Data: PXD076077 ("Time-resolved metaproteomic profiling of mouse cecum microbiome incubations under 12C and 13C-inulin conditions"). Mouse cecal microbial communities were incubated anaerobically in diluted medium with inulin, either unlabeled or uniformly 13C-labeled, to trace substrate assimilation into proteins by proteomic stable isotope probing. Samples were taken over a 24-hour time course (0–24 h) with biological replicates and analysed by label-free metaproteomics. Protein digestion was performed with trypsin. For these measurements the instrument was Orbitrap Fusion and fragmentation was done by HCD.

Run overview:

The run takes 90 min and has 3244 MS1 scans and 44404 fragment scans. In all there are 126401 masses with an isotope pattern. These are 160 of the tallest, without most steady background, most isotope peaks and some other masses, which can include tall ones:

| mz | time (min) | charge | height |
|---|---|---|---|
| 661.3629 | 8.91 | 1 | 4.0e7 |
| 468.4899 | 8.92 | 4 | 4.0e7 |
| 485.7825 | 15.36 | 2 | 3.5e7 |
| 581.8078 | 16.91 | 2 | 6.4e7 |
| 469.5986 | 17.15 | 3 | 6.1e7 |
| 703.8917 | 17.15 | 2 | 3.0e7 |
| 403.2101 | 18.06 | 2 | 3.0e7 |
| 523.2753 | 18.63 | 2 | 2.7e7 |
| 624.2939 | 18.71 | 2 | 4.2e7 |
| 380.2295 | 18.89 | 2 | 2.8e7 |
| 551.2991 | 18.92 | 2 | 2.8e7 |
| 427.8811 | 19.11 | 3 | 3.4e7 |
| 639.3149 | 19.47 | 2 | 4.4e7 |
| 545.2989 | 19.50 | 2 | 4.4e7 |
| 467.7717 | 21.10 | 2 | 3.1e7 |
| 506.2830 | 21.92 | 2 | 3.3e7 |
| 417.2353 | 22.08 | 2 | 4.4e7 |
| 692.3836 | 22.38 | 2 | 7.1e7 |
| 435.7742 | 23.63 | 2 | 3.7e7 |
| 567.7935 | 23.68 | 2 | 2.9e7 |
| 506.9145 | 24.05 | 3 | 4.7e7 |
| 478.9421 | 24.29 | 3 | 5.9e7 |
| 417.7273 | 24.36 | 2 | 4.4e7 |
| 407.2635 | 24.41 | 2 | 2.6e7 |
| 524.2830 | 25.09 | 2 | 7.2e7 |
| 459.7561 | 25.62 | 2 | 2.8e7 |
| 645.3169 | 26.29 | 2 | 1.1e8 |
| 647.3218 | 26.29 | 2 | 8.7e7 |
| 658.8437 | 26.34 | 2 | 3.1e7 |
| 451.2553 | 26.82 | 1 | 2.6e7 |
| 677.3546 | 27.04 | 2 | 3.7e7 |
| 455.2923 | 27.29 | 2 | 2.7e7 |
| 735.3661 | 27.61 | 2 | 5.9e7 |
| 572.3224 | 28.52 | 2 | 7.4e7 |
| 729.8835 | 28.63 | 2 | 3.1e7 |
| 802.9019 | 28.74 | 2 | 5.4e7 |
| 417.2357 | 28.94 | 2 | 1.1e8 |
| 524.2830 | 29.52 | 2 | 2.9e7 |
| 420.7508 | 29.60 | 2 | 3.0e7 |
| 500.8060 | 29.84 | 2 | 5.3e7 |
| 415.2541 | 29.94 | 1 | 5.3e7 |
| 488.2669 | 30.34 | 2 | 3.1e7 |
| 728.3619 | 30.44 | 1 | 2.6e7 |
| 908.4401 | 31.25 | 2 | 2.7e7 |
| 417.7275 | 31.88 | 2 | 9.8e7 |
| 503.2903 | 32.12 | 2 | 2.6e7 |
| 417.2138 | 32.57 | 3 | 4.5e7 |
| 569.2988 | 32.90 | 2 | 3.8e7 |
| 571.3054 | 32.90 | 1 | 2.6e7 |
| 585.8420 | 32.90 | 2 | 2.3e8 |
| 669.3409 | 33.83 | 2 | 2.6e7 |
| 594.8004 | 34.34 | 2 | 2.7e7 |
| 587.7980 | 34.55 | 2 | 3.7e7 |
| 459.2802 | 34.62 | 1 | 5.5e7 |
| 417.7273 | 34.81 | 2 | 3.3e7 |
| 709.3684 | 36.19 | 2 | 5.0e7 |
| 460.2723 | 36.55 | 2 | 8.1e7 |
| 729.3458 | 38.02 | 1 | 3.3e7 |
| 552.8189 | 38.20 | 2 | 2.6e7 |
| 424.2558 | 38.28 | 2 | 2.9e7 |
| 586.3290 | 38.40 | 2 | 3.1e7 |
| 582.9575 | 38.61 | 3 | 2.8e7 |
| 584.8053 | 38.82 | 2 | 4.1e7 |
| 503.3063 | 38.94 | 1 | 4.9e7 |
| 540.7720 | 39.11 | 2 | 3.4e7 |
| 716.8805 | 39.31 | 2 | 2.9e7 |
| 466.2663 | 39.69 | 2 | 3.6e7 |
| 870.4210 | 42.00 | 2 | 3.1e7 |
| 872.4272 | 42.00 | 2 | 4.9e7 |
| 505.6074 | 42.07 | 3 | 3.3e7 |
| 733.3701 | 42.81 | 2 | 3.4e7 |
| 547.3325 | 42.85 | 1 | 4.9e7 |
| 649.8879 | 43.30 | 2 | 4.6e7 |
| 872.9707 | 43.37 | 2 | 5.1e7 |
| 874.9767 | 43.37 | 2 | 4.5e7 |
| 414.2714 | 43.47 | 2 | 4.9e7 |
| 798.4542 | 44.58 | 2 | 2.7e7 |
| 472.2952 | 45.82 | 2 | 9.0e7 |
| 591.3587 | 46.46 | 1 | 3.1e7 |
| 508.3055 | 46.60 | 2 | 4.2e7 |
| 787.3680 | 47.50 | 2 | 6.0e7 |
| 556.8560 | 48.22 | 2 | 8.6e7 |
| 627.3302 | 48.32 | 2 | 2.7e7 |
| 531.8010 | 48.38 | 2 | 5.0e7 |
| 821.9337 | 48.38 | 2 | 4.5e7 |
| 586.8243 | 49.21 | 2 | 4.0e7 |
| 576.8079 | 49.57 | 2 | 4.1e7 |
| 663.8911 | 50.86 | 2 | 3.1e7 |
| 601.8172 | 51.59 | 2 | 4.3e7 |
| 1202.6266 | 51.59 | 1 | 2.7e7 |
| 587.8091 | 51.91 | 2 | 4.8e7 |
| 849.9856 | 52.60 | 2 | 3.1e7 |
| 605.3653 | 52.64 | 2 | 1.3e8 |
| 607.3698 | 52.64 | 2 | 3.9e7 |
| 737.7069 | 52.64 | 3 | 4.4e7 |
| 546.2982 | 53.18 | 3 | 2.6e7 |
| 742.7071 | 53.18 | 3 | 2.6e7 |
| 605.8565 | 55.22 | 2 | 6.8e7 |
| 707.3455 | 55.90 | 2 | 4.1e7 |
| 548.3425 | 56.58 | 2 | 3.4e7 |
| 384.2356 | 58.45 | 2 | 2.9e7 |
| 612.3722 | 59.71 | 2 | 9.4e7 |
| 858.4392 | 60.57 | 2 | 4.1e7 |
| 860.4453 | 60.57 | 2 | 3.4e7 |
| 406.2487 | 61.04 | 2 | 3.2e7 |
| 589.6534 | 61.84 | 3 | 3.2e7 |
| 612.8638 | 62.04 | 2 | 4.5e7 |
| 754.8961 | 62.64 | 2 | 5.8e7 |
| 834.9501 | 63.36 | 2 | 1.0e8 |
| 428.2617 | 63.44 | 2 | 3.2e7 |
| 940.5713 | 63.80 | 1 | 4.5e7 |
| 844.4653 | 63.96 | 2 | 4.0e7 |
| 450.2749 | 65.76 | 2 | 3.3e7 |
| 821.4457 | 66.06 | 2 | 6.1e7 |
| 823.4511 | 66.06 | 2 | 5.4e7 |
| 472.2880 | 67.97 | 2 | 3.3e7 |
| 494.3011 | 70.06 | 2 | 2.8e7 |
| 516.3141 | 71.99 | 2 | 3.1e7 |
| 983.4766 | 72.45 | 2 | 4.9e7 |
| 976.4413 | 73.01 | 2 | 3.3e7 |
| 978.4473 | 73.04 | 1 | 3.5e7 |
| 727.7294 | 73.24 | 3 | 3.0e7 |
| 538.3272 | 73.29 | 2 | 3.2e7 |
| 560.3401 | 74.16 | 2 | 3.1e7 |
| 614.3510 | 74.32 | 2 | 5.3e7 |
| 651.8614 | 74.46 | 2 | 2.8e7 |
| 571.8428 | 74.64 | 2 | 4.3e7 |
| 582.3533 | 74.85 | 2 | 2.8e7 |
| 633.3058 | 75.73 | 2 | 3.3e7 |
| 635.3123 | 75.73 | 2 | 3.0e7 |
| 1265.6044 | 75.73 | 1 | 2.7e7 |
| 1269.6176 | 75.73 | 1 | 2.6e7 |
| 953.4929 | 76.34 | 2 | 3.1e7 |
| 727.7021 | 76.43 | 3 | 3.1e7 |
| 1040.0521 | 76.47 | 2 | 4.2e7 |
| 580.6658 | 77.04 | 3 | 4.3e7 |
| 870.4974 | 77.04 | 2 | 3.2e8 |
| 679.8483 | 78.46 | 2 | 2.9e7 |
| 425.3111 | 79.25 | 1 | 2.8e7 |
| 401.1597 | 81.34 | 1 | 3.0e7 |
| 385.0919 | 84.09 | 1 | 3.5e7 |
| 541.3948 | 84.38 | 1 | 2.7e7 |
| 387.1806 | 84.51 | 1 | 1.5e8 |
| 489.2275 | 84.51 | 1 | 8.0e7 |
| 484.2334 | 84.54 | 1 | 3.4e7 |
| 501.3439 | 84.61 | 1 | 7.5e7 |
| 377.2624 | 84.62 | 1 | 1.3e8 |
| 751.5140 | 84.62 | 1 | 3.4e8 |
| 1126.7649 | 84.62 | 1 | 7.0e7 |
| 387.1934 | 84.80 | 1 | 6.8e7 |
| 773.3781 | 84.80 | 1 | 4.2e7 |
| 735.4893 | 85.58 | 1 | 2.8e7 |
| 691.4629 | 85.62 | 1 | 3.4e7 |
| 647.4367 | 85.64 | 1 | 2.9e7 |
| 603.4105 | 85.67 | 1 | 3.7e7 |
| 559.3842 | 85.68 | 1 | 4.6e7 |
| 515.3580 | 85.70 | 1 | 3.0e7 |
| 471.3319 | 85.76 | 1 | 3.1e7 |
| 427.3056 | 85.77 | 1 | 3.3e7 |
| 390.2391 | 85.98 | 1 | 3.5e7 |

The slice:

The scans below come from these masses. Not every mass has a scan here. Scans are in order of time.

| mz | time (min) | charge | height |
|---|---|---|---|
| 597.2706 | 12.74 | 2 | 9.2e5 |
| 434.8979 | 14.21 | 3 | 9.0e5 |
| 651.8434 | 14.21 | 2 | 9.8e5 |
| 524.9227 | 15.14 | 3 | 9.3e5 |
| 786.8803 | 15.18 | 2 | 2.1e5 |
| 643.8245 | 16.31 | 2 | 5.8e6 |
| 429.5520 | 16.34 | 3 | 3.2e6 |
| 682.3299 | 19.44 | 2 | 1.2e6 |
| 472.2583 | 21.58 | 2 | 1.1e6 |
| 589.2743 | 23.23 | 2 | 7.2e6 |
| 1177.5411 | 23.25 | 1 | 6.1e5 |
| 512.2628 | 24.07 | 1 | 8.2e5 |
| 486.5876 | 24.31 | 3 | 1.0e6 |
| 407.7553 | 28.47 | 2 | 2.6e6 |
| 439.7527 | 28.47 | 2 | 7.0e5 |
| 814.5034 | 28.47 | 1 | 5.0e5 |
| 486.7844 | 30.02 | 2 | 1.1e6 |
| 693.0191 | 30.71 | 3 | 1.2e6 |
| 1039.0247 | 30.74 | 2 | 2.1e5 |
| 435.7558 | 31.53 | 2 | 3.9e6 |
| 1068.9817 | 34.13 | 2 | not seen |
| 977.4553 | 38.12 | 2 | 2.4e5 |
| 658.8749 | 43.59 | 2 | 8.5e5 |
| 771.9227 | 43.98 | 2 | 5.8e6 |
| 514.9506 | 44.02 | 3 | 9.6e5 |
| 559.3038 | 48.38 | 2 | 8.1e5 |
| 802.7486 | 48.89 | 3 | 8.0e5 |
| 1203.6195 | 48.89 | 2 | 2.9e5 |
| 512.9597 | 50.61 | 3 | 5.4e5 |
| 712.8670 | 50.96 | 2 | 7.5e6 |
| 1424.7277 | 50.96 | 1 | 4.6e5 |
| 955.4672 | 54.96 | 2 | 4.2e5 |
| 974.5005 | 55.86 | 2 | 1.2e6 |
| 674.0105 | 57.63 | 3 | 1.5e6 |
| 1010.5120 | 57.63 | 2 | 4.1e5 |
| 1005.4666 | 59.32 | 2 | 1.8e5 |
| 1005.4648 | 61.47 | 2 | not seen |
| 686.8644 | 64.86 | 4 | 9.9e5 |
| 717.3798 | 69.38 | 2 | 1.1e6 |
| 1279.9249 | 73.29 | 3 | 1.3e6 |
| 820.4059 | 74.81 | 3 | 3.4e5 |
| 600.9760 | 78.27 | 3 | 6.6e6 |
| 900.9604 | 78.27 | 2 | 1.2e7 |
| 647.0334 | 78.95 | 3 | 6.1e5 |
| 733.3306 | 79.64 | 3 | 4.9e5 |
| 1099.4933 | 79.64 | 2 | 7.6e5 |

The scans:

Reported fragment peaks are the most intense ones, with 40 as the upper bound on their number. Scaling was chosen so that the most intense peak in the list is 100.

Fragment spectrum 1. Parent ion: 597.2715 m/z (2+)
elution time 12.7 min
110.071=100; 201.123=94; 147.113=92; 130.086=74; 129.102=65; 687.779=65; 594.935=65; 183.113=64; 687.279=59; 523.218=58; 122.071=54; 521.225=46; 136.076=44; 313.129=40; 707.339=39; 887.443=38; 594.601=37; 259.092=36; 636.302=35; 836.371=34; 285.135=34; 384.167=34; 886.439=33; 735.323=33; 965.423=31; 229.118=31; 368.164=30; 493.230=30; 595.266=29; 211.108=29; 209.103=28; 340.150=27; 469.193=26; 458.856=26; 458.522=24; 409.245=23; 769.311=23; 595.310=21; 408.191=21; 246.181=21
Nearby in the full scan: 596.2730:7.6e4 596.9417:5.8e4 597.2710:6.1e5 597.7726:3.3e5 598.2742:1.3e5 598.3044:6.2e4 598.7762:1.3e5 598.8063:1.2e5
Assignment: EVEEAIDNM[Oxidation]K
How sure: firm, 99%
Matched peaks: 129.102 y1-H2O | 130.086 y1-NH3 | 147.113 y1 | 201.123 a2 | 211.108 b2-H2O | 229.118 b2 | 340.150 b3-H2O | 408.191 y3 | 469.193 b4-H2O | 523.218 y4 | 636.302 y5 | 707.339 y6 | 965.423 y8

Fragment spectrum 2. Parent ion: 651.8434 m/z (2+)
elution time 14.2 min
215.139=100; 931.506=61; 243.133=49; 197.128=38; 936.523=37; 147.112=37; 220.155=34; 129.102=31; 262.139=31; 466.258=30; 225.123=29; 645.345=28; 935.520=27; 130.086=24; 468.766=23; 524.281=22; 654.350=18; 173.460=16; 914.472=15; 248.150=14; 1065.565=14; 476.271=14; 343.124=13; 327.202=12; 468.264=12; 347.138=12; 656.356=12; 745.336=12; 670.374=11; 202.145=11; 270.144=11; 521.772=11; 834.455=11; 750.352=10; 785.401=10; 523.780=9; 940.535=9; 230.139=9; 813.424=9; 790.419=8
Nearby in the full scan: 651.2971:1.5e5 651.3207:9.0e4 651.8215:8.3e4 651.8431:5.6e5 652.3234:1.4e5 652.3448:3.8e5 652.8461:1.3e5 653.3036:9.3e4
Assignment: ELEPTKETLDK
How sure: firm, 99%
Matched peaks: 129.102 y1-H2O | 130.086 y1-NH3 | 147.112 y1 | 215.139 a2 | 225.123 b2-H2O | 243.133 b2 | 262.139 y2 | 327.202 int. PTK | 466.258 y8²⁺ | 476.271 y4 | 521.772 y9-H2O²⁺ | 670.374 int. PTKETL | 834.455 y7 | 931.506 y8

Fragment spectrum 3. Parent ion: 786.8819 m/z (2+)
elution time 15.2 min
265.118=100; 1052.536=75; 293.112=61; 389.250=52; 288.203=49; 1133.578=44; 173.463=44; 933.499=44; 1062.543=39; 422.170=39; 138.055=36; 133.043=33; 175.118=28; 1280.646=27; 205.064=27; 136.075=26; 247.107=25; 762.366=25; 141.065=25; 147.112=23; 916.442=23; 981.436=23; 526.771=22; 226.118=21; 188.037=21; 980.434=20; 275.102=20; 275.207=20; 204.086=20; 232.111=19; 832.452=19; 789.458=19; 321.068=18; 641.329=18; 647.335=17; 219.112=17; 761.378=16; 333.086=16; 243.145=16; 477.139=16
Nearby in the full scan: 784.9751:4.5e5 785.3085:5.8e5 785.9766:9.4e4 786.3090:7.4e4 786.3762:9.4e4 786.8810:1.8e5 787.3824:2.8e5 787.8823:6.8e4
Assignment: EYFAETNETVNKK
How sure: firm, 99%
Matched peaks: 136.075 Imm-Y | 147.112 y1 | 219.112 int. FA | 243.145 int. NK | 265.118 a2 | 275.102 b2-H2O | 275.207 y2 | 293.112 b2 | 389.250 y3 | 422.170 b3-H2O | 832.452 y7 | 933.499 y8 | 1062.543 y9 | 1133.578 y10 | 1280.646 y11

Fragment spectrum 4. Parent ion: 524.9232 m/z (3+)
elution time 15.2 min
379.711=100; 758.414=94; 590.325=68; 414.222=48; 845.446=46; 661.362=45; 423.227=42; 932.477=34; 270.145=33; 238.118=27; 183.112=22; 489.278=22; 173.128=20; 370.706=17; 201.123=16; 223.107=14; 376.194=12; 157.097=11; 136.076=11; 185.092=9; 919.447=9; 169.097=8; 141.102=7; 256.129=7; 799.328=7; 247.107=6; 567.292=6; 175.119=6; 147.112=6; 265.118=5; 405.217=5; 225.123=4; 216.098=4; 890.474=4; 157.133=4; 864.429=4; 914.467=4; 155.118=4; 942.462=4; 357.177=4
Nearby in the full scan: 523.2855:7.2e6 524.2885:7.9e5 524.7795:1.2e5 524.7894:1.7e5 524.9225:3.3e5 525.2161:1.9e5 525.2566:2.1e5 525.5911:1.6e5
Assignment: EYFAETNETVNKK
How sure: tentative, 60%
Other possibilities: something else - tentative, 40%
Matched peaks: 136.076 Imm-Y | 147.112 y1 | 265.118 a2 | 567.292 y10²⁺

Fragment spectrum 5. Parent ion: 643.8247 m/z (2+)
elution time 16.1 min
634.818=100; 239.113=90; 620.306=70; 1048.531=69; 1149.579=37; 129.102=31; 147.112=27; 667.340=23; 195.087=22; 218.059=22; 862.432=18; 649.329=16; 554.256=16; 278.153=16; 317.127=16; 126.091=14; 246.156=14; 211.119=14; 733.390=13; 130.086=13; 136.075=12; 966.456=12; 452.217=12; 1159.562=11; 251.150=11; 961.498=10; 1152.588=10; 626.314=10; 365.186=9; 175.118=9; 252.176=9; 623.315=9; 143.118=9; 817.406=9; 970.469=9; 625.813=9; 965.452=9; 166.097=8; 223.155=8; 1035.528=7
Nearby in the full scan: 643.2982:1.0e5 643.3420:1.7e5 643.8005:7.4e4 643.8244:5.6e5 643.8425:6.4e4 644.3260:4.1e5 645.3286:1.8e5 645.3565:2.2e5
Assignment: HTSVEIPASSMK
How sure: firm, 99%
Matched peaks: 129.102 y1-H2O | 130.086 y1-NH3 | 147.112 y1 | 211.119 a2 | 239.113 b2 | 278.153 y2 | 365.186 y3 | 452.217 y4 | 554.256 b5 | 620.306 y6 | 634.818 prec-H2O²⁺ | 649.329 b6-H2O | 667.340 b6 | 733.390 y7 | 862.432 y8 | 961.498 y9 | 1048.531 y10 | 1149.579 y11

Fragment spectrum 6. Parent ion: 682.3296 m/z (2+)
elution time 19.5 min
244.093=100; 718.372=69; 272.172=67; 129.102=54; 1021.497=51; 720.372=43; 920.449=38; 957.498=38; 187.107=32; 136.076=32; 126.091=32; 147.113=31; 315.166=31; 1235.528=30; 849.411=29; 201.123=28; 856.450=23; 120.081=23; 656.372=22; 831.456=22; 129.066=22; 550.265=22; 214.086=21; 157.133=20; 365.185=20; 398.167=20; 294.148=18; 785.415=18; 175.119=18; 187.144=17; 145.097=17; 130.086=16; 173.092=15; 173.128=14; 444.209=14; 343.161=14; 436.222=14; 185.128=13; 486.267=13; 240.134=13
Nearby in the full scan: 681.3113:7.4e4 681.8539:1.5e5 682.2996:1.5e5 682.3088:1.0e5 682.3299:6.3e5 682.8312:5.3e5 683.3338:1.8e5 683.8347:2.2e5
Assignment: GAN[Deamidated]VTAEGINAAM[Oxidation]K
How sure: firm, 98%
Matched peaks: 129.066 b2 | 129.102 y1-H2O | 130.086 y1-NH3 | 147.113 y1 | 244.093 b3 | 294.148 y2 | 315.166 a4 | 343.161 b4 | 365.185 y3 | 436.222 y4 | 444.209 b5 | 486.267 y5-CH4SO | 550.265 y5 | 656.372 y7-CH4SO | 720.372 y7 | 785.415 y8-CH4SO | 849.411 y8 | 856.450 y9-CH4SO | 920.449 y9 | 957.498 y10-CH4SO | 1021.497 y10

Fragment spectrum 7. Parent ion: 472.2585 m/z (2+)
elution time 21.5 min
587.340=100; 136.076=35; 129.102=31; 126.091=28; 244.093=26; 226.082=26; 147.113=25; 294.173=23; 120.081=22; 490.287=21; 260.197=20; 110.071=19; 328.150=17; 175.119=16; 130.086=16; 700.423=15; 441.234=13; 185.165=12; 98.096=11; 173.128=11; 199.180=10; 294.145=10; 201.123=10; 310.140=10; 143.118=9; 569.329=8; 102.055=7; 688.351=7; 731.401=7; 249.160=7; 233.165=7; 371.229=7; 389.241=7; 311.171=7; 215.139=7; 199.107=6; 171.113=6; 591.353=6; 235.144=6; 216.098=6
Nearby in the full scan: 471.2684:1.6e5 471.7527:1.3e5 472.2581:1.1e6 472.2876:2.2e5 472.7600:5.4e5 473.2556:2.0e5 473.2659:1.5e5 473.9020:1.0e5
Assignment: ENLPTELK
How sure: firm, 98%
Matched peaks: 102.055 a1 | 129.102 y1-H2O | 130.086 y1-NH3 | 147.113 y1 | 171.113 int. PT-CO | 199.107 int. PT | 216.098 a2 | 226.082 b2-H2O | 244.093 b2 | 260.197 y2 | 294.173 y5²⁺ | 310.140 int. PTE-H2O | 328.150 int. PTE | 371.229 y3-H2O | 389.241 y3 | 441.234 int. LPTE | 490.287 y4 | 569.329 y5-H2O | 587.340 y5 | 700.423 y6

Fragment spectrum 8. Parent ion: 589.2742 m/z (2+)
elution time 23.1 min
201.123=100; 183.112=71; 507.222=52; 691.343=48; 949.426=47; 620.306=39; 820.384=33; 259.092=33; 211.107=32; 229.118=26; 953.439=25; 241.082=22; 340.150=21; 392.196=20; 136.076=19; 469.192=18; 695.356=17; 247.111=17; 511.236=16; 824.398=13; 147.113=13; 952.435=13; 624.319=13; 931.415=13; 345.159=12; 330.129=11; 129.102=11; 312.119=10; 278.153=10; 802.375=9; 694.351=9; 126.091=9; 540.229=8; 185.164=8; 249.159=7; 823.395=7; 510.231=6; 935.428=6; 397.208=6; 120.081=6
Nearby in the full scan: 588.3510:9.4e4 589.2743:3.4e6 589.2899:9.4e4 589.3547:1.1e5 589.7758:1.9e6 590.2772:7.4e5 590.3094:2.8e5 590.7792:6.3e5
Relative to scan 1, this peptide measures about 15.99 Da lighter. The peaks in common include that scan's b2 and y1. Moved by the same mass: scan 1's y3 to 392.196, y4 to 507.222, y5 to 620.306, y6 to 691.343, y8 to 949.426.
Assignment: EVEEAIDNMK
How sure: firm, 99%
Matched peaks: 129.102 y1-H2O | 147.113 y1 | 201.123 a2 | 211.107 b2-H2O | 229.118 b2 | 241.082 int. EE-H2O | 259.092 int. EE | 278.153 y2 | 312.119 int. EEA-H2O | 330.129 int. EEA | 340.150 b3-H2O | 392.196 y3 | 469.192 b4-H2O | 507.222 y4 | 540.229 b5-H2O | 620.306 y5 | 691.343 y6 | 802.375 y7-H2O | 820.384 y7 | 931.415 y8-H2O | 949.426 y8

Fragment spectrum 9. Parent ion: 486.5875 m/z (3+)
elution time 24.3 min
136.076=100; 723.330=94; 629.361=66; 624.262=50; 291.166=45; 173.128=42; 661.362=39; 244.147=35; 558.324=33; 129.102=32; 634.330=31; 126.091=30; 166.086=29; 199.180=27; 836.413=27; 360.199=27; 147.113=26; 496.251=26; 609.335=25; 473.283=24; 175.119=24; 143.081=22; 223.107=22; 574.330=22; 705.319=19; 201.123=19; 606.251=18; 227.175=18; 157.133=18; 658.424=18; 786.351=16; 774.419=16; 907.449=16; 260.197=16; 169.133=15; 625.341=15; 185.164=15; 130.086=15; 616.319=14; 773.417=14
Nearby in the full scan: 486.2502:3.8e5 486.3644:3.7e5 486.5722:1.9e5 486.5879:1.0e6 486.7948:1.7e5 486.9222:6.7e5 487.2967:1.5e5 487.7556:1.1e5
Assignment: GHTAPGLYSTLANR
How sure: good, 90%
Matched peaks: 136.076 Imm-Y | 175.119 y1 | 360.199 y3 | 473.283 y4 | 574.330 y5 | 616.319 b7-H2O | 634.330 b7 | 661.362 y6

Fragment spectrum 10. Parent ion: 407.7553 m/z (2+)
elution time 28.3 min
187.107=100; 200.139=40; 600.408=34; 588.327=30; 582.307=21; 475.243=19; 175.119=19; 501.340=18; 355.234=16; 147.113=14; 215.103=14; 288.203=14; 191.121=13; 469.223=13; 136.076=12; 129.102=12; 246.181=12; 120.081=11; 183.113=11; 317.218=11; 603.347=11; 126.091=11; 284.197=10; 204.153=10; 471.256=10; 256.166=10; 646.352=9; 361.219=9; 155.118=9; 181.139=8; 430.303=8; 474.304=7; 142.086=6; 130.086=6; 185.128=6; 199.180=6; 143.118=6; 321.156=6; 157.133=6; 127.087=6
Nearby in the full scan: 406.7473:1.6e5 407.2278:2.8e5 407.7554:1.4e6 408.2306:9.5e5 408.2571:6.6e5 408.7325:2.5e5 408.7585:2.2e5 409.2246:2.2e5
Assignment: DVVALAVK
How sure: good, 90%
Matched peaks: 129.102 y1-H2O | 130.086 y1-NH3 | 147.113 y1 | 187.107 a2 | 215.103 b2 | 246.181 y2 | 256.166 int. ALA | 284.197 int. VAL | 317.218 y3 | 355.234 int. VALA | 430.303 y4 | 501.340 y5 | 600.408 y6

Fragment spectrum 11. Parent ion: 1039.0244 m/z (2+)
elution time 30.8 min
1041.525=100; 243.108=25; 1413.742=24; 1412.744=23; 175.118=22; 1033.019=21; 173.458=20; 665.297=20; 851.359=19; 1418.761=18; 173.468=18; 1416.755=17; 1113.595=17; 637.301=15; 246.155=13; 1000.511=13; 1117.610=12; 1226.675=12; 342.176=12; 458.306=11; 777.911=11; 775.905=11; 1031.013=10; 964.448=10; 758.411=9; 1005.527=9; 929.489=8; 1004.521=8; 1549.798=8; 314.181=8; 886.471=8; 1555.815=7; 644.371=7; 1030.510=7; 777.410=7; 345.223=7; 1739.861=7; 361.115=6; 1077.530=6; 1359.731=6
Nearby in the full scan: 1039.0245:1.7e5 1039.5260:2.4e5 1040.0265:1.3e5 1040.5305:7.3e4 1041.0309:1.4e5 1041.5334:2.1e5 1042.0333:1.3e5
Assignment: GGQVADHGEILNQNGELVAR
How sure: firm, 99%
Matched peaks: 175.118 y1 | 243.108 b3 | 246.155 y2 | 314.181 a4 | 342.176 b4 | 345.223 y3 | 458.306 y4 | 637.301 a7 | 644.371 y6 | 665.297 b7 | 758.411 y7 | 851.359 b9 | 886.471 y8 | 964.448 b10 | 1000.511 y9 | 1030.510 prec-NH3²⁺ | 1031.013 prec-NH3²⁺ iso1 | 1077.530 b11 | 1113.595 y10 | 1226.675 y11 | 1412.744 y13 | 1413.742 y13 iso1 | 1549.798 y14

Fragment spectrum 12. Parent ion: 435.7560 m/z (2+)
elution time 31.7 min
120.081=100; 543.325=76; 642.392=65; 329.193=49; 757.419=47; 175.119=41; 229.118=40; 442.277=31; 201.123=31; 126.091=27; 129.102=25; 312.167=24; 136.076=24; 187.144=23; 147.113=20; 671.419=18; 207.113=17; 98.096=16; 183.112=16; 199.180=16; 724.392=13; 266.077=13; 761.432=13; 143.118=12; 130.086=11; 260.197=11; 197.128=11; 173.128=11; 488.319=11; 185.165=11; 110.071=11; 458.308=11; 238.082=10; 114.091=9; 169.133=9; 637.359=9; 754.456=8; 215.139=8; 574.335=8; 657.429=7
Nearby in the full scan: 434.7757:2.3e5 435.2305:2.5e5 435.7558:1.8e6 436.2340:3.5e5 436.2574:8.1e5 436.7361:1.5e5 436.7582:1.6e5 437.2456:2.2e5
Assignment: IDVTLPGR
How sure: firm, 98%
Matched peaks: 175.119 y1 | 187.144 int. TL-CO | 197.128 int. TL-H2O | 201.123 a2 | 215.139 int. TL | 229.118 b2 | 312.167 y3-NH3 | 329.193 y3 | 442.277 y4 | 543.325 y5 | 642.392 y6 | 757.419 y7

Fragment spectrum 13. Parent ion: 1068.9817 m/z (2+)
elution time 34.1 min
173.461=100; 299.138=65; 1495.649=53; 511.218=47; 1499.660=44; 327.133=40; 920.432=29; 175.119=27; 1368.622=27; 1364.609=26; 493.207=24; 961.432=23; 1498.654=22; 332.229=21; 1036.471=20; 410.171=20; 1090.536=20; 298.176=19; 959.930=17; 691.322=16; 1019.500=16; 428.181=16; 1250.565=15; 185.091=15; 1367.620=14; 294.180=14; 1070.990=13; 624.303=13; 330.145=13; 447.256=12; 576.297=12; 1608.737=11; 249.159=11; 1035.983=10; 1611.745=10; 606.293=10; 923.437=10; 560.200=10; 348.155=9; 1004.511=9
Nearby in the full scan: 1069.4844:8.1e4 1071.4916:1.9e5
Assignment: YYTTIMNC[Carbamidomethyl]AVTQDEDGKK
How sure: firm, 99%
Matched peaks: 299.138 a2 | 327.133 b2 | 332.229 y3 | 410.171 b3-H2O | 428.181 b3 | 447.256 y4 | 511.218 b4-H2O | 576.297 y5 | 624.303 b5-H2O | 691.322 y6 | 920.432 y8 | 1019.500 y9 | 1090.536 y10 | 1250.565 y11 | 1364.609 y12 | 1495.649 y13 | 1608.737 y14

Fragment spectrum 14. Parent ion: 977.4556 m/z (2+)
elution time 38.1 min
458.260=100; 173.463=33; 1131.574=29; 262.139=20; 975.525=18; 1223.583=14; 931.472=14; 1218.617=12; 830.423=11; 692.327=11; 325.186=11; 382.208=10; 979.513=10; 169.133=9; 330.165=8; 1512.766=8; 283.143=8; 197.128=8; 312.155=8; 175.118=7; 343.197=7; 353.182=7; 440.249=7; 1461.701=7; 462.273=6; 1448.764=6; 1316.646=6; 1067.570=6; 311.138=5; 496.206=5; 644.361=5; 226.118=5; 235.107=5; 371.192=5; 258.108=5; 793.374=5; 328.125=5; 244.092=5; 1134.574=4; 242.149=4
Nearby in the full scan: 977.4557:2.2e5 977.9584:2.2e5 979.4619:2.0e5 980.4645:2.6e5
Assignment: GNSSFDQSSLTGESVPVDK
How sure: good, 90%
Matched peaks: 169.133 int. VP-CO | 197.128 int. VP | 235.107 int. SF | 244.092 int. DQ | 262.139 y2 | 312.155 int. PVD | 328.125 b4-H2O | 343.197 y3-H2O | 440.249 y4-H2O | 458.260 y4 | 644.361 y6 | 830.423 y8 | 931.472 y9 | 1218.617 y12 | 1461.701 y14
Apparently also in the isolation window: EAGIAPVGQPQITPVSM[Oxidation]DK (2+, m/z 977.50): 258.108 b3 | 371.192 b4 | 496.206 y4 | 692.327 y6 | 793.374 y7 | 1131.574 y10 | 1316.646 y12 | 1512.766 y14

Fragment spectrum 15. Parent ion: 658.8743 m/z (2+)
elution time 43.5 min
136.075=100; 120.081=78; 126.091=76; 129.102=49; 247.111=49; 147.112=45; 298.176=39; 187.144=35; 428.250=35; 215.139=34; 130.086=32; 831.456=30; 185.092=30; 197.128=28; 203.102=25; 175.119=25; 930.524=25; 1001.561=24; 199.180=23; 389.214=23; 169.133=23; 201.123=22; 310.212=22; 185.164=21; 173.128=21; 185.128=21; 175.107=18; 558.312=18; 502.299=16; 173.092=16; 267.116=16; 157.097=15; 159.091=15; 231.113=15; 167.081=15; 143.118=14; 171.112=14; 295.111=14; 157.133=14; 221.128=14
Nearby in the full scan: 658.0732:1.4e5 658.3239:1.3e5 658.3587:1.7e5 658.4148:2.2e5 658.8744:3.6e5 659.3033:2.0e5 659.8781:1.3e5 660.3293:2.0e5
Assignment: TTVAIDTILNQK
How sure: good, 90%
Matched peaks: 129.102 y1-H2O | 130.086 y1-NH3 | 147.112 y1 | 175.107 a2 | 185.092 b2-H2O | 203.102 b2 | 389.214 y3 | 502.299 y4 | 831.456 y7

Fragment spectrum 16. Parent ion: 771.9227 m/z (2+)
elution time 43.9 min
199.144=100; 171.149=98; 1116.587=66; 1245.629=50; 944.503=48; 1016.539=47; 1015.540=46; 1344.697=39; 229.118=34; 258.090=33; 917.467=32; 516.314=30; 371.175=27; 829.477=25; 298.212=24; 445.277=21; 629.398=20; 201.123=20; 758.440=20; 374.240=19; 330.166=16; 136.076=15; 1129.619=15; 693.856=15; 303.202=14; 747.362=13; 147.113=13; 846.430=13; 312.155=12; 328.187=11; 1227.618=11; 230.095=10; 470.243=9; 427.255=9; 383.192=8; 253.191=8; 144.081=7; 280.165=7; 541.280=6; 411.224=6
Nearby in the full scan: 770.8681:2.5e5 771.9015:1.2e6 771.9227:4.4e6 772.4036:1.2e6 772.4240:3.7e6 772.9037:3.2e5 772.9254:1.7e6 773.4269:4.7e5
Assignment: VVVETADAEIAAAGVK
How sure: firm, 99%
Matched peaks: 147.113 y1 | 171.149 a2 | 199.144 b2 | 201.123 int. VE-CO | 229.118 int. VE | 298.212 b3 | 303.202 y3 | 312.155 int. VET-H2O | 328.187 int. VVE | 330.166 int. VET | 374.240 y4 | 427.255 b4 | 445.277 y5 | 516.314 y6 | 629.398 y7 | 758.440 y8 | 829.477 y9 | 944.503 y10 | 1015.540 y11 | 1016.539 y11 iso1 | 1116.587 y12 | 1227.618 y13-H2O | 1245.629 y13 | 1344.697 y14

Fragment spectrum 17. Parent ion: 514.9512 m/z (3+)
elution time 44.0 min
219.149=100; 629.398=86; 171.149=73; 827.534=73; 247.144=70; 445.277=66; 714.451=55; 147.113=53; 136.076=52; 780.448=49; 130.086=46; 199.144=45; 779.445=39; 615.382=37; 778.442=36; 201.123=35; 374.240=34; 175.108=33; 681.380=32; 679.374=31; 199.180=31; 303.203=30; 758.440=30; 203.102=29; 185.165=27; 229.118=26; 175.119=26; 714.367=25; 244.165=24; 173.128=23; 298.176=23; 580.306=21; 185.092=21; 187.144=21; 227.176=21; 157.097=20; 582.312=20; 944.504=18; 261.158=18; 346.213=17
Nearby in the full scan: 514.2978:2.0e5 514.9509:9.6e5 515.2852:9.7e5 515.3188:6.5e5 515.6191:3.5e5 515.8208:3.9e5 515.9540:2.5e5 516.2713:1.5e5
The same neutral mass as scan 16, in a different charge state and at about the same time. Shared peaks include that scan's b2, y1, y3, y4, y5, y7, y8 and y10.
Assignment: VVVETADAEIAAAGVK
How sure: firm, 99%
Matched peaks: 130.086 y1-NH3 | 147.113 y1 | 171.149 a2 | 199.144 b2 | 303.203 y3 | 374.240 y4 | 445.277 y5 | 629.398 y7 | 714.367 b7 | 758.440 y8 | 944.504 y10

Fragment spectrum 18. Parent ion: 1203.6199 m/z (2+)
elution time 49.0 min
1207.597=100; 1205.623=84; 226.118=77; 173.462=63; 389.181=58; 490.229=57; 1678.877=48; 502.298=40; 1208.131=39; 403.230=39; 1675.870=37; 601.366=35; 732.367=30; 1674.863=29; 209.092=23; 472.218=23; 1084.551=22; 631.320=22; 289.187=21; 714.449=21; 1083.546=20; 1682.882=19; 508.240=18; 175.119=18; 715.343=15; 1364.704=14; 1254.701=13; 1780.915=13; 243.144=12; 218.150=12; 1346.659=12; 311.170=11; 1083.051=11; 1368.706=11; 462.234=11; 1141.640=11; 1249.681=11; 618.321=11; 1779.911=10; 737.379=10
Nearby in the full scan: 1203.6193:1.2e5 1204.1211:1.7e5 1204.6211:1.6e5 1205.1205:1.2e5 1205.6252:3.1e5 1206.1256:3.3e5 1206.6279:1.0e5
Assignment: NKPQYTPNVDTGDYVIVVNAAK
How sure: firm, 99%
Matched peaks: 218.150 y2 | 226.118 b2-NH3 | 243.144 b2 | 289.187 y3 | 311.170 int. PNV | 389.181 int. PQY | 403.230 y4 | 490.229 int. PQYT | 502.298 y5 | 601.366 y6 | 631.320 b5 | 714.449 y7 | 715.343 b6-NH3 | 732.367 b6 | 1249.681 y12 | 1364.704 y13 | 1674.863 y16 | 1675.870 y16 iso1

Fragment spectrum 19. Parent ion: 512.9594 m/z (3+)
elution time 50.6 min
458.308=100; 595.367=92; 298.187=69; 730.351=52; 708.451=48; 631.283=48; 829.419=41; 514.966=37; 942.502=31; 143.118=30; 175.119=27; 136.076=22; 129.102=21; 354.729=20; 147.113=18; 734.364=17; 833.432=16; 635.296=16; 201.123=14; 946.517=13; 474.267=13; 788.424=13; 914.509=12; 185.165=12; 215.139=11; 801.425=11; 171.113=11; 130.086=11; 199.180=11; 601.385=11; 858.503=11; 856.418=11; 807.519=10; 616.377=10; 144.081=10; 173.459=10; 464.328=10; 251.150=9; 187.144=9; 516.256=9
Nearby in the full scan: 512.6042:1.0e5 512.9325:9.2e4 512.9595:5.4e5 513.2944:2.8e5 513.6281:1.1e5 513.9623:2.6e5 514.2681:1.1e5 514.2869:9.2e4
Assignment: RPFDDVVLHGLIR
How sure: firm, 99%
Matched peaks: 143.118 int. GL-CO | 171.113 int. GL | 175.119 y1 | 251.150 int. LH | 298.187 y5²⁺ | 354.729 y6²⁺ | 458.308 y4 | 516.256 b4 | 595.367 y5 | 631.283 b5 | 708.451 y6 | 730.351 b6 | 801.425 a7 | 807.519 y7 | 829.419 b7 | 914.509 a8 | 942.502 b8

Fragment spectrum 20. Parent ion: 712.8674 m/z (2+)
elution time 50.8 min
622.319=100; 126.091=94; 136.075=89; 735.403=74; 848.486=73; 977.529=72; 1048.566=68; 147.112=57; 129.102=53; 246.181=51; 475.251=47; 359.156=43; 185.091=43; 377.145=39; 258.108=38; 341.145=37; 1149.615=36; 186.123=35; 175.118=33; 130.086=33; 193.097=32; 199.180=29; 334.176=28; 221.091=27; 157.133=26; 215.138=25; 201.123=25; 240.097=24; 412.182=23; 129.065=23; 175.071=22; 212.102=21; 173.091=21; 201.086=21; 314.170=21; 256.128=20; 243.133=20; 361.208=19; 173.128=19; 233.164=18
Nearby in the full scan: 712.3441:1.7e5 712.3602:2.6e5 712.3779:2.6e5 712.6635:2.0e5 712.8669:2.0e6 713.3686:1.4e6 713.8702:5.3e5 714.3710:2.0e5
Assignment: SSTTAELIFNDVK
How sure: firm, 99%
Matched peaks: 129.102 y1-H2O | 130.086 y1-NH3 | 147.112 y1 | 173.091 int. TA | 175.071 b2 | 201.086 int. AE | 215.138 int. EL-CO | 243.133 int. EL | 246.181 y2 | 258.108 b3-H2O | 314.170 int. AEL | 359.156 b4-H2O | 361.208 y3 | 377.145 int. FND | 475.251 y4 | 622.319 y5 | 735.403 y6 | 848.486 y7 | 977.529 y8 | 1048.566 y9 | 1149.615 y10

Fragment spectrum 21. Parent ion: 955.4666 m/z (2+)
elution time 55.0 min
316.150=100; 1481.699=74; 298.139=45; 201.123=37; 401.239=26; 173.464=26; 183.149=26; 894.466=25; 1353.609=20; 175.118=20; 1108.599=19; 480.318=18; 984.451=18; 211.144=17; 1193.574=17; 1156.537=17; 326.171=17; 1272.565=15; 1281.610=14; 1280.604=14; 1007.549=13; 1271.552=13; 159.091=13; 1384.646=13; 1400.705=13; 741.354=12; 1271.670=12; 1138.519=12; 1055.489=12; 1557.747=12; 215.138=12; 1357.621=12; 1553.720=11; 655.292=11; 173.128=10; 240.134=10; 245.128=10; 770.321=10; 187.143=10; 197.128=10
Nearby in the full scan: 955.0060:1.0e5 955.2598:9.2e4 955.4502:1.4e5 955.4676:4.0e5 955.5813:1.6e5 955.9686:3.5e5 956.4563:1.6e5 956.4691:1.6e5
Assignment: LSDIPLDTATIDD[Methyl]ESYK
How sure: tentative, 55%
Other possibilities: LSDIPLDTATIDDE[Methyl]SYK - speculative, 35%; something else - speculative, 10%
Matched peaks for the leading candidate: 173.128 a2 | 183.149 int. IP-CO | 187.143 int. TI-CO | 197.128 int. TI-H2O | 201.123 b2 | 211.144 int. IP | 215.138 int. TI | 298.139 b3-H2O | 316.150 b3 | 326.171 int. DIP | 655.292 y5 | 741.354 y13²⁺ | 770.321 y6 | 984.451 y8 | 1055.489 y9 | 1138.519 y10-H2O | 1156.537 y10 | 1271.552 y11 | 1272.565 y11 iso1 | 1384.646 y12 | 1481.699 y13

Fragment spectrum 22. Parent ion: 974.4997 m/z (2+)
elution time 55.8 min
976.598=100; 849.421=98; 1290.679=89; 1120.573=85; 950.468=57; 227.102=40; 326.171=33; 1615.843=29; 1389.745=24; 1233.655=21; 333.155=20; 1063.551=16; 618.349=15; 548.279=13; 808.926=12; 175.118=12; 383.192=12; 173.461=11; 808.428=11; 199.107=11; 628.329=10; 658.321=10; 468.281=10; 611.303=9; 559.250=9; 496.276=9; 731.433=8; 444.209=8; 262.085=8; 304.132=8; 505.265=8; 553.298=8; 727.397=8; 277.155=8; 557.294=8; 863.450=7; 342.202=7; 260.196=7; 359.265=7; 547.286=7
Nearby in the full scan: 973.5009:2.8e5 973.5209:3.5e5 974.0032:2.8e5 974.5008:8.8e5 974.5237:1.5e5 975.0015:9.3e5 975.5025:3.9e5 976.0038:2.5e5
Assignment: FGQPEVGLGITPGFSGTQR
How sure: firm, 99%
Matched peaks: 175.118 y1 | 199.107 int. TP | 227.102 int. PE | 326.171 int. PEV | 333.155 b3 | 383.192 int. PEVG | 496.276 int. PEVGL | 548.279 y5 | 553.298 int. PEVGLG | 559.250 b5 | 658.321 b6 | 808.428 y16²⁺ | 808.926 y16²⁺ iso1 | 849.421 y8 | 863.450 y17-H2O²⁺ | 950.468 y9 | 1063.551 y10 | 1120.573 y11 | 1233.655 y12 | 1290.679 y13 | 1389.745 y14 | 1615.843 y16

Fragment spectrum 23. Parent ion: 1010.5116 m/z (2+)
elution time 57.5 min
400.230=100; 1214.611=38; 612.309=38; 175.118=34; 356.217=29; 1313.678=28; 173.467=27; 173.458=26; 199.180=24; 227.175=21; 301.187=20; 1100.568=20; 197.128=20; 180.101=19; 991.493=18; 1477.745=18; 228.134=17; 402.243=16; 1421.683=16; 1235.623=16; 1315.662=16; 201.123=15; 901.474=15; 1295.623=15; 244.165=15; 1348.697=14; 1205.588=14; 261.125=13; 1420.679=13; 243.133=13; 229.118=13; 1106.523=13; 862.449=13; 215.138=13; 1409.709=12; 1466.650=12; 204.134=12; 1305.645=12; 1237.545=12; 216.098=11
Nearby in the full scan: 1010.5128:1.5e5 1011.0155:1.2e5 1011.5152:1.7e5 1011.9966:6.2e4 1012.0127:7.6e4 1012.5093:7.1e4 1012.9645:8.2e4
Assignment: LM[Oxidation]GEFLVNAQGEDVVAGVR
How sure: good, 90%
Matched peaks: 175.118 y1 | 197.128 b2-CH4SO | 228.134 int. VAG | 261.125 b2 | 402.243 y4 | 901.474 y9 | 991.493 b9 | 1100.568 y11 | 1214.611 y12 | 1313.678 y13

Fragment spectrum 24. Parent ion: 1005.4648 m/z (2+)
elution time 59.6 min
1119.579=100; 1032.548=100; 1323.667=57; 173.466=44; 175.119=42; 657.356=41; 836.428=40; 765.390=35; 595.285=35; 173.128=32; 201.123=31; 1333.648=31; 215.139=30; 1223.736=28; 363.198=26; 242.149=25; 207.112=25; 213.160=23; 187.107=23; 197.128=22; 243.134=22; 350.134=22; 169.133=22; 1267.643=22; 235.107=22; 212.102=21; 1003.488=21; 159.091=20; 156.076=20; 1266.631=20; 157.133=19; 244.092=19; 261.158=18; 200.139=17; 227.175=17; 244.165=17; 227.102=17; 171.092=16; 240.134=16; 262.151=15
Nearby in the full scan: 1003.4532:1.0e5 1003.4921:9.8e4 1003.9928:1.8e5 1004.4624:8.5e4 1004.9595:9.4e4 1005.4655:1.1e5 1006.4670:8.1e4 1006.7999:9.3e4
Assignment: SFDTSM[Oxidation]GFSPVAGITMSTR selected as M+2
How sure: firm, 99%
Matched peaks: 169.133 int. PV-CO | 175.119 y1 | 197.128 int. PV | 207.112 a2 | 215.139 int. IT | 235.107 b2 | 242.149 int. AGI | 350.134 b3 | 363.198 y3 | 595.285 y5 | 765.390 y7 | 836.428 y8 | 1032.548 y10 | 1119.579 y11 | 1323.667 y13

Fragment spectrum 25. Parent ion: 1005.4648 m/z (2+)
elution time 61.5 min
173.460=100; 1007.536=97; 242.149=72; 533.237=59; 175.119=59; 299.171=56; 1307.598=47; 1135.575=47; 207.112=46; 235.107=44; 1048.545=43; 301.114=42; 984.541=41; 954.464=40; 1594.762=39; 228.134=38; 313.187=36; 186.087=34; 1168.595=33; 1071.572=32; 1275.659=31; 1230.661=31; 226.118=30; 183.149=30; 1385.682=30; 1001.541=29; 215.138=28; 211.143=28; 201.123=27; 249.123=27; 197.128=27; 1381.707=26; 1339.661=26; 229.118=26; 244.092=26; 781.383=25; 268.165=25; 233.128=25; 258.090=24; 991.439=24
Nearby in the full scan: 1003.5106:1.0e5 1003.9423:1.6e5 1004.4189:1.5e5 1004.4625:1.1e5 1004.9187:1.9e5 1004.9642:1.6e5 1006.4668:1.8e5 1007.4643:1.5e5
Assignment: SFDTSMGFSPVAGITM[Oxidation]STR selected as M+2
How sure: good, 90%
Matched peaks: 175.119 y1 | 207.112 a2 | 235.107 b2 | 781.383 y7 | 984.541 y10-CH4SO | 1048.545 y10 | 1071.572 y11-CH4SO | 1135.575 y11 | 1275.659 y13-CH4SO | 1339.661 y13

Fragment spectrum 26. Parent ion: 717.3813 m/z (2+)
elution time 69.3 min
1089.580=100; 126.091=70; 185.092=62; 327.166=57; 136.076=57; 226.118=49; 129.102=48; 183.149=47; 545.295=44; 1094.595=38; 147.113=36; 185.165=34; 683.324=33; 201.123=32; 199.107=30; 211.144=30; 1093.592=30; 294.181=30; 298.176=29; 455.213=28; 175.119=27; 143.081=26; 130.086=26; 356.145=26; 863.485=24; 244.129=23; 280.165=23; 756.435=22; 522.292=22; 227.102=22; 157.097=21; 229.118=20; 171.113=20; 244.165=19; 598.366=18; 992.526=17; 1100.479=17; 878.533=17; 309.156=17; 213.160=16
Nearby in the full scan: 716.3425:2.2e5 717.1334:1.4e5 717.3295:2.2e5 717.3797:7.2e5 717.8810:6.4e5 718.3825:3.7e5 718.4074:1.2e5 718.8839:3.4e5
Assignment: AATTPEEVIDIFK
How sure: firm, 99%
Matched peaks: 129.102 y1-H2O | 130.086 y1-NH3 | 143.081 b2 | 147.113 y1 | 226.118 b3-H2O | 244.129 b3 | 294.181 y2 | 327.166 b4-H2O | 356.145 int. PEE | 455.213 int. PEEV | 522.292 y4 | 545.295 y9²⁺ | 683.324 int. PEEVID | 863.485 y7 | 992.526 y8 | 1089.580 y9

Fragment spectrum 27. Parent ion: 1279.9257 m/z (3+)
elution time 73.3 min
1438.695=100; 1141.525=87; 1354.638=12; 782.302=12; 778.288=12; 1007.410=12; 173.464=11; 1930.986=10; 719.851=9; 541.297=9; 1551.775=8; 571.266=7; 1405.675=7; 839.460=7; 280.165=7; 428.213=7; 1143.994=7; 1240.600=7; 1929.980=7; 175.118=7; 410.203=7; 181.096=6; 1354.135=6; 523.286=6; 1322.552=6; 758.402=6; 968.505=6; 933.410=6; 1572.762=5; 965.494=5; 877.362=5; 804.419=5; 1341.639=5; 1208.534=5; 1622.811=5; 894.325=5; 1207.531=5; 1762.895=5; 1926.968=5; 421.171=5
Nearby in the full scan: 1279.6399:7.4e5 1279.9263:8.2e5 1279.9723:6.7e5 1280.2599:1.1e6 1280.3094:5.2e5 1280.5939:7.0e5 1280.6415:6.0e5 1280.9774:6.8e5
Assignment: EYHEGDYISLDGTTGNIYGEALPTVPASTEGGYFGR selected as M+1
How sure: good, 90%
Matched peaks: 175.118 y1 | 421.171 int. YGEA | 571.266 y11²⁺ | 719.851 y14²⁺ | 894.325 b7 | 933.410 b17²⁺ | 1007.410 b8 | 1141.525 y11 | 1207.531 b10 | 1208.534 b10 iso1 | 1240.600 y12 | 1322.552 b11 | 1341.639 y13 | 1438.695 y14 | 1551.775 y15 | 1622.811 y16

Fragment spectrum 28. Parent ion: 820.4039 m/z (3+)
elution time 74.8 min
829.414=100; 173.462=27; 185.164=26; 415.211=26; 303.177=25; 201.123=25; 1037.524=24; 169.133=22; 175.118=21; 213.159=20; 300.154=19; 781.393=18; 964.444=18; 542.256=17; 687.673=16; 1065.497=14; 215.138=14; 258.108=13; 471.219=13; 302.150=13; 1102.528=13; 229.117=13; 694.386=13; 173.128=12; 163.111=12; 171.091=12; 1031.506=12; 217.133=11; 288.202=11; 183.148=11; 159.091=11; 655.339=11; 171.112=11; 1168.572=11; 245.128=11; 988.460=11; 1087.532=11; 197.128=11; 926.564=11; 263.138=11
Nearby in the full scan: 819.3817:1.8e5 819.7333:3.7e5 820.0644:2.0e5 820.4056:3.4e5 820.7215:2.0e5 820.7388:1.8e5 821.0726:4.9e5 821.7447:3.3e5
Assignment: AADAAAAIGEGLQAFC[Carbamidomethyl]IPGSVADQR
How sure: good, 90%
Matched peaks: 175.118 y1 | 258.108 b3 | 300.154 int. IGE | 303.177 y2 | 415.211 y8²⁺ | 471.219 b6 | 542.256 b7 | 655.339 b8 | 781.393 y14²⁺ | 829.414 y8 | 1102.528 y10

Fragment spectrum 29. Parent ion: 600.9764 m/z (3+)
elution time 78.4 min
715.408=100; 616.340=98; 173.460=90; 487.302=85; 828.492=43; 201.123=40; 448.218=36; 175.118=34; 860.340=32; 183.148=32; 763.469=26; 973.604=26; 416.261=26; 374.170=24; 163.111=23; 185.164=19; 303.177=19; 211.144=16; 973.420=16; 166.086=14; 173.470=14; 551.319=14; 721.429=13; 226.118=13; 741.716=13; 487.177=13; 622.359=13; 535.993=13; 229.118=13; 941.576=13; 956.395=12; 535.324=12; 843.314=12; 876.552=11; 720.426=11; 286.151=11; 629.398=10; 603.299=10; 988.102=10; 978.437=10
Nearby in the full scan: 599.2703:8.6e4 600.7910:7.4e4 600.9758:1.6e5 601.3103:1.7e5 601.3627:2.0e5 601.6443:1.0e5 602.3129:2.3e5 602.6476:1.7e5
Assignment: NNEEPFEILVEAIQR
How sure: firm, 99%
Matched peaks: 175.118 y1 | 201.123 int. VE-CO | 229.118 int. VE | 286.151 y2-NH3 | 303.177 y2 | 374.170 int. EPF | 416.261 y3 | 487.177 b4 | 487.302 y4 | 616.340 y5 | 715.408 y6 | 828.492 y7 | 843.314 b7-NH3 | 860.340 b7 | 941.576 y8 | 956.395 b8-NH3 | 973.420 b8

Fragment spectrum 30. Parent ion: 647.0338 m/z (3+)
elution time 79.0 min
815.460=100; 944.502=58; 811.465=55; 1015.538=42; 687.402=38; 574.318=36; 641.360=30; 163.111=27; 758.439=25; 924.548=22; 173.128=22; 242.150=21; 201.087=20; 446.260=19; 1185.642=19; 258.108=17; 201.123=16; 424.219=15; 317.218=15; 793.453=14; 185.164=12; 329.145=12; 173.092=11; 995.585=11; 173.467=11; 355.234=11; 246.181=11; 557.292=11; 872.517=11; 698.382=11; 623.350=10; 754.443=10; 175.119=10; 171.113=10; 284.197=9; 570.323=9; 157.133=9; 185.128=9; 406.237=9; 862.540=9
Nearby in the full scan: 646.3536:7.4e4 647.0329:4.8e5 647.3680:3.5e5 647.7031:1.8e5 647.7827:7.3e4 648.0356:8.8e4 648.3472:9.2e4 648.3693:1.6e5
Assignment: ITVAAQGLGLAQGALDEALK
How sure: good, 90%
Matched peaks: 242.150 int. VAA | 284.197 int. LGL | 355.234 int. LGLA | 557.292 y5-H2O | 623.350 b7-H2O | 641.360 b7 | 754.443 b8 | 793.453 b9-H2O | 811.465 b9 | 924.548 b10 | 944.502 y9 | 995.585 b11 | 1015.538 y10 | 1185.642 y12

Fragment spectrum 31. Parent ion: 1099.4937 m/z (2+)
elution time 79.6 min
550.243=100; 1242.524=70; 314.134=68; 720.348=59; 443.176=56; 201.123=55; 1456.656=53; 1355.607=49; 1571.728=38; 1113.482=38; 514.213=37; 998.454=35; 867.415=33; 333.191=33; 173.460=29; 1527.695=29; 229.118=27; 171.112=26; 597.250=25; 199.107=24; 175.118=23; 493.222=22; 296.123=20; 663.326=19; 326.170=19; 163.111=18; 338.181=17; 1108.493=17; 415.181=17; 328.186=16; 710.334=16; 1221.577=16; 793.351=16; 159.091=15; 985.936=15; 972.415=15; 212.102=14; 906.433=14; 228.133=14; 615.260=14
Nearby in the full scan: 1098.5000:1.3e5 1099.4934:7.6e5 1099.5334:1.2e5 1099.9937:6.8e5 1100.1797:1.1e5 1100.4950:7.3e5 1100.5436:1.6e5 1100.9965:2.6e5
Assignment: DIPTDEATLEDMFGIGC[Carbamidomethyl]WK
How sure: firm, 99%
Matched peaks: 159.091 Imm-W | 171.112 int. GI | 199.107 int. PT | 201.123 a2 | 228.133 int. GIG | 229.118 b2 | 296.123 int. PTD-H2O | 314.134 int. PTD | 326.170 b3 | 333.191 y2 | 443.176 int. PTDE | 493.222 y3 | 514.213 int. PTDEA | 550.243 y4 | 615.260 int. PTDEAT | 663.326 y5 | 720.348 y6 | 867.415 y7 | 998.454 y8 | 1113.482 y9 | 1242.524 y10 | 1355.607 y11 | 1456.656 y12 | 1527.695 y13

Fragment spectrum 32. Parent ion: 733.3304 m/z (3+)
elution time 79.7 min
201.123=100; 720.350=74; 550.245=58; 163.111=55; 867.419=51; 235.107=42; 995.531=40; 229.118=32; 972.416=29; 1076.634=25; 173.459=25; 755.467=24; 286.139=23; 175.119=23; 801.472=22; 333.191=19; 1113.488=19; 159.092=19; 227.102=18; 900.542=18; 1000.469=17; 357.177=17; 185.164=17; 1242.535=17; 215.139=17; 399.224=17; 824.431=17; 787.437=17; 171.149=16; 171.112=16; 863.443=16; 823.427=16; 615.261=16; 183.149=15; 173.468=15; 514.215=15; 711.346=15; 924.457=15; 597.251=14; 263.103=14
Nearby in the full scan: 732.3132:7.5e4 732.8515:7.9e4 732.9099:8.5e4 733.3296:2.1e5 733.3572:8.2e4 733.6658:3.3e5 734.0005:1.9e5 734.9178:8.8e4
The same neutral mass as scan 31, at another charge and at about the same time. The peaks in common include that scan's b2, y2, y4, y6, y7, y9 and y10.
Assignment: DIPTDEATLEDMFGIGC[Carbamidomethyl]WK
How sure: good, 90%
Matched peaks: 159.092 Imm-W | 201.123 a2 | 229.118 b2 | 333.191 y2 | 514.215 int. PTDEA | 550.245 y4 | 615.261 int. PTDEAT | 720.350 y6 | 867.419 y7 | 1113.488 y9 | 1242.535 y10

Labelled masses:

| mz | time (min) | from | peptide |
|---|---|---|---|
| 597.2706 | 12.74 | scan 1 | EVEEAIDNM[Oxidation]K |
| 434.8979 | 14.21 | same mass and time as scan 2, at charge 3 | ELEPTKETLDK |
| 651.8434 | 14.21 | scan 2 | ELEPTKETLDK |
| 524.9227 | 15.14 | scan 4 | EYFAETNETVNKK (uncertain) |
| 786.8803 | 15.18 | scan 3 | EYFAETNETVNKK |
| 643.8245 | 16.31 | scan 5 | HTSVEIPASSMK |
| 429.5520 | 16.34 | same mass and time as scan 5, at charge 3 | HTSVEIPASSMK |
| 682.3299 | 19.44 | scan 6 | GAN[Deamidated]VTAEGINAAM[Oxidation]K |
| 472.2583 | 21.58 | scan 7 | ENLPTELK |
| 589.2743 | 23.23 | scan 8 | EVEEAIDNMK |
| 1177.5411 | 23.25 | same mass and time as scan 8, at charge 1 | EVEEAIDNMK |
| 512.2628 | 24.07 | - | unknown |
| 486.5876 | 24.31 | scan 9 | GHTAPGLYSTLANR |
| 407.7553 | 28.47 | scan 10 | DVVALAVK |
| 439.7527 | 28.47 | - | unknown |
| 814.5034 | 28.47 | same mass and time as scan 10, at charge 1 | DVVALAVK |
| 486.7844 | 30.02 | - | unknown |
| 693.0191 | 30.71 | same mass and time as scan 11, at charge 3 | GGQVADHGEILNQNGELVAR |
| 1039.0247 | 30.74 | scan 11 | GGQVADHGEILNQNGELVAR |
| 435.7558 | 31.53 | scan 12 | IDVTLPGR |
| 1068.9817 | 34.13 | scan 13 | YYTTIMNC[Carbamidomethyl]AVTQDEDGKK |
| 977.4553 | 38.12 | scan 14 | GNSSFDQSSLTGESVPVDK |
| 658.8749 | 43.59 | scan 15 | TTVAIDTILNQK |
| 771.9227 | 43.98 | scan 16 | VVVETADAEIAAAGVK |
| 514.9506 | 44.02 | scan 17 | VVVETADAEIAAAGVK |
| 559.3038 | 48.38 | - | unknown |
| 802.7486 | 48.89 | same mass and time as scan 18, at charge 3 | NKPQYTPNVDTGDYVIVVNAAK |
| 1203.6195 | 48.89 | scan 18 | NKPQYTPNVDTGDYVIVVNAAK |
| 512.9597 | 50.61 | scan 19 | RPFDDVVLHGLIR |
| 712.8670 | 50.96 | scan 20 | SSTTAELIFNDVK |
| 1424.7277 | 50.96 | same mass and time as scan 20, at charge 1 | SSTTAELIFNDVK |
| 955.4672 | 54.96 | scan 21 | LSDIPLDTATIDD[Methyl]ESYK (site uncertain) |
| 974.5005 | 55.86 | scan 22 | FGQPEVGLGITPGFSGTQR |
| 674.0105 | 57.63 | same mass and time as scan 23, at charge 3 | LM[Oxidation]GEFLVNAQGEDVVAGVR |
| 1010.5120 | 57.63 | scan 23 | LM[Oxidation]GEFLVNAQGEDVVAGVR |
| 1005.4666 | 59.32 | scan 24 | SFDTSM[Oxidation]GFSPVAGITMSTR selected as M+2 |
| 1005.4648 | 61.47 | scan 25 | SFDTSMGFSPVAGITM[Oxidation]STR selected as M+2 |
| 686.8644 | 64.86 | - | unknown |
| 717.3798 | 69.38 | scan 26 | AATTPEEVIDIFK |
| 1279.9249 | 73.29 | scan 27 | EYHEGDYISLDGTTGNIYGEALPTVPASTEGGYFGR selected as M+1 |
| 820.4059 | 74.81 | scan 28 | AADAAAAIGEGLQAFC[Carbamidomethyl]IPGSVADQR |
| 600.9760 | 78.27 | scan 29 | NNEEPFEILVEAIQR |
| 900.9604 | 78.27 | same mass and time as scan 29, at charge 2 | NNEEPFEILVEAIQR |
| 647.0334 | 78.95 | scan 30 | ITVAAQGLGLAQGALDEALK |
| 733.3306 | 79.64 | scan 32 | DIPTDEATLEDMFGIGC[Carbamidomethyl]WK |
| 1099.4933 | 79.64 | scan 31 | DIPTDEATLEDMFGIGC[Carbamidomethyl]WK |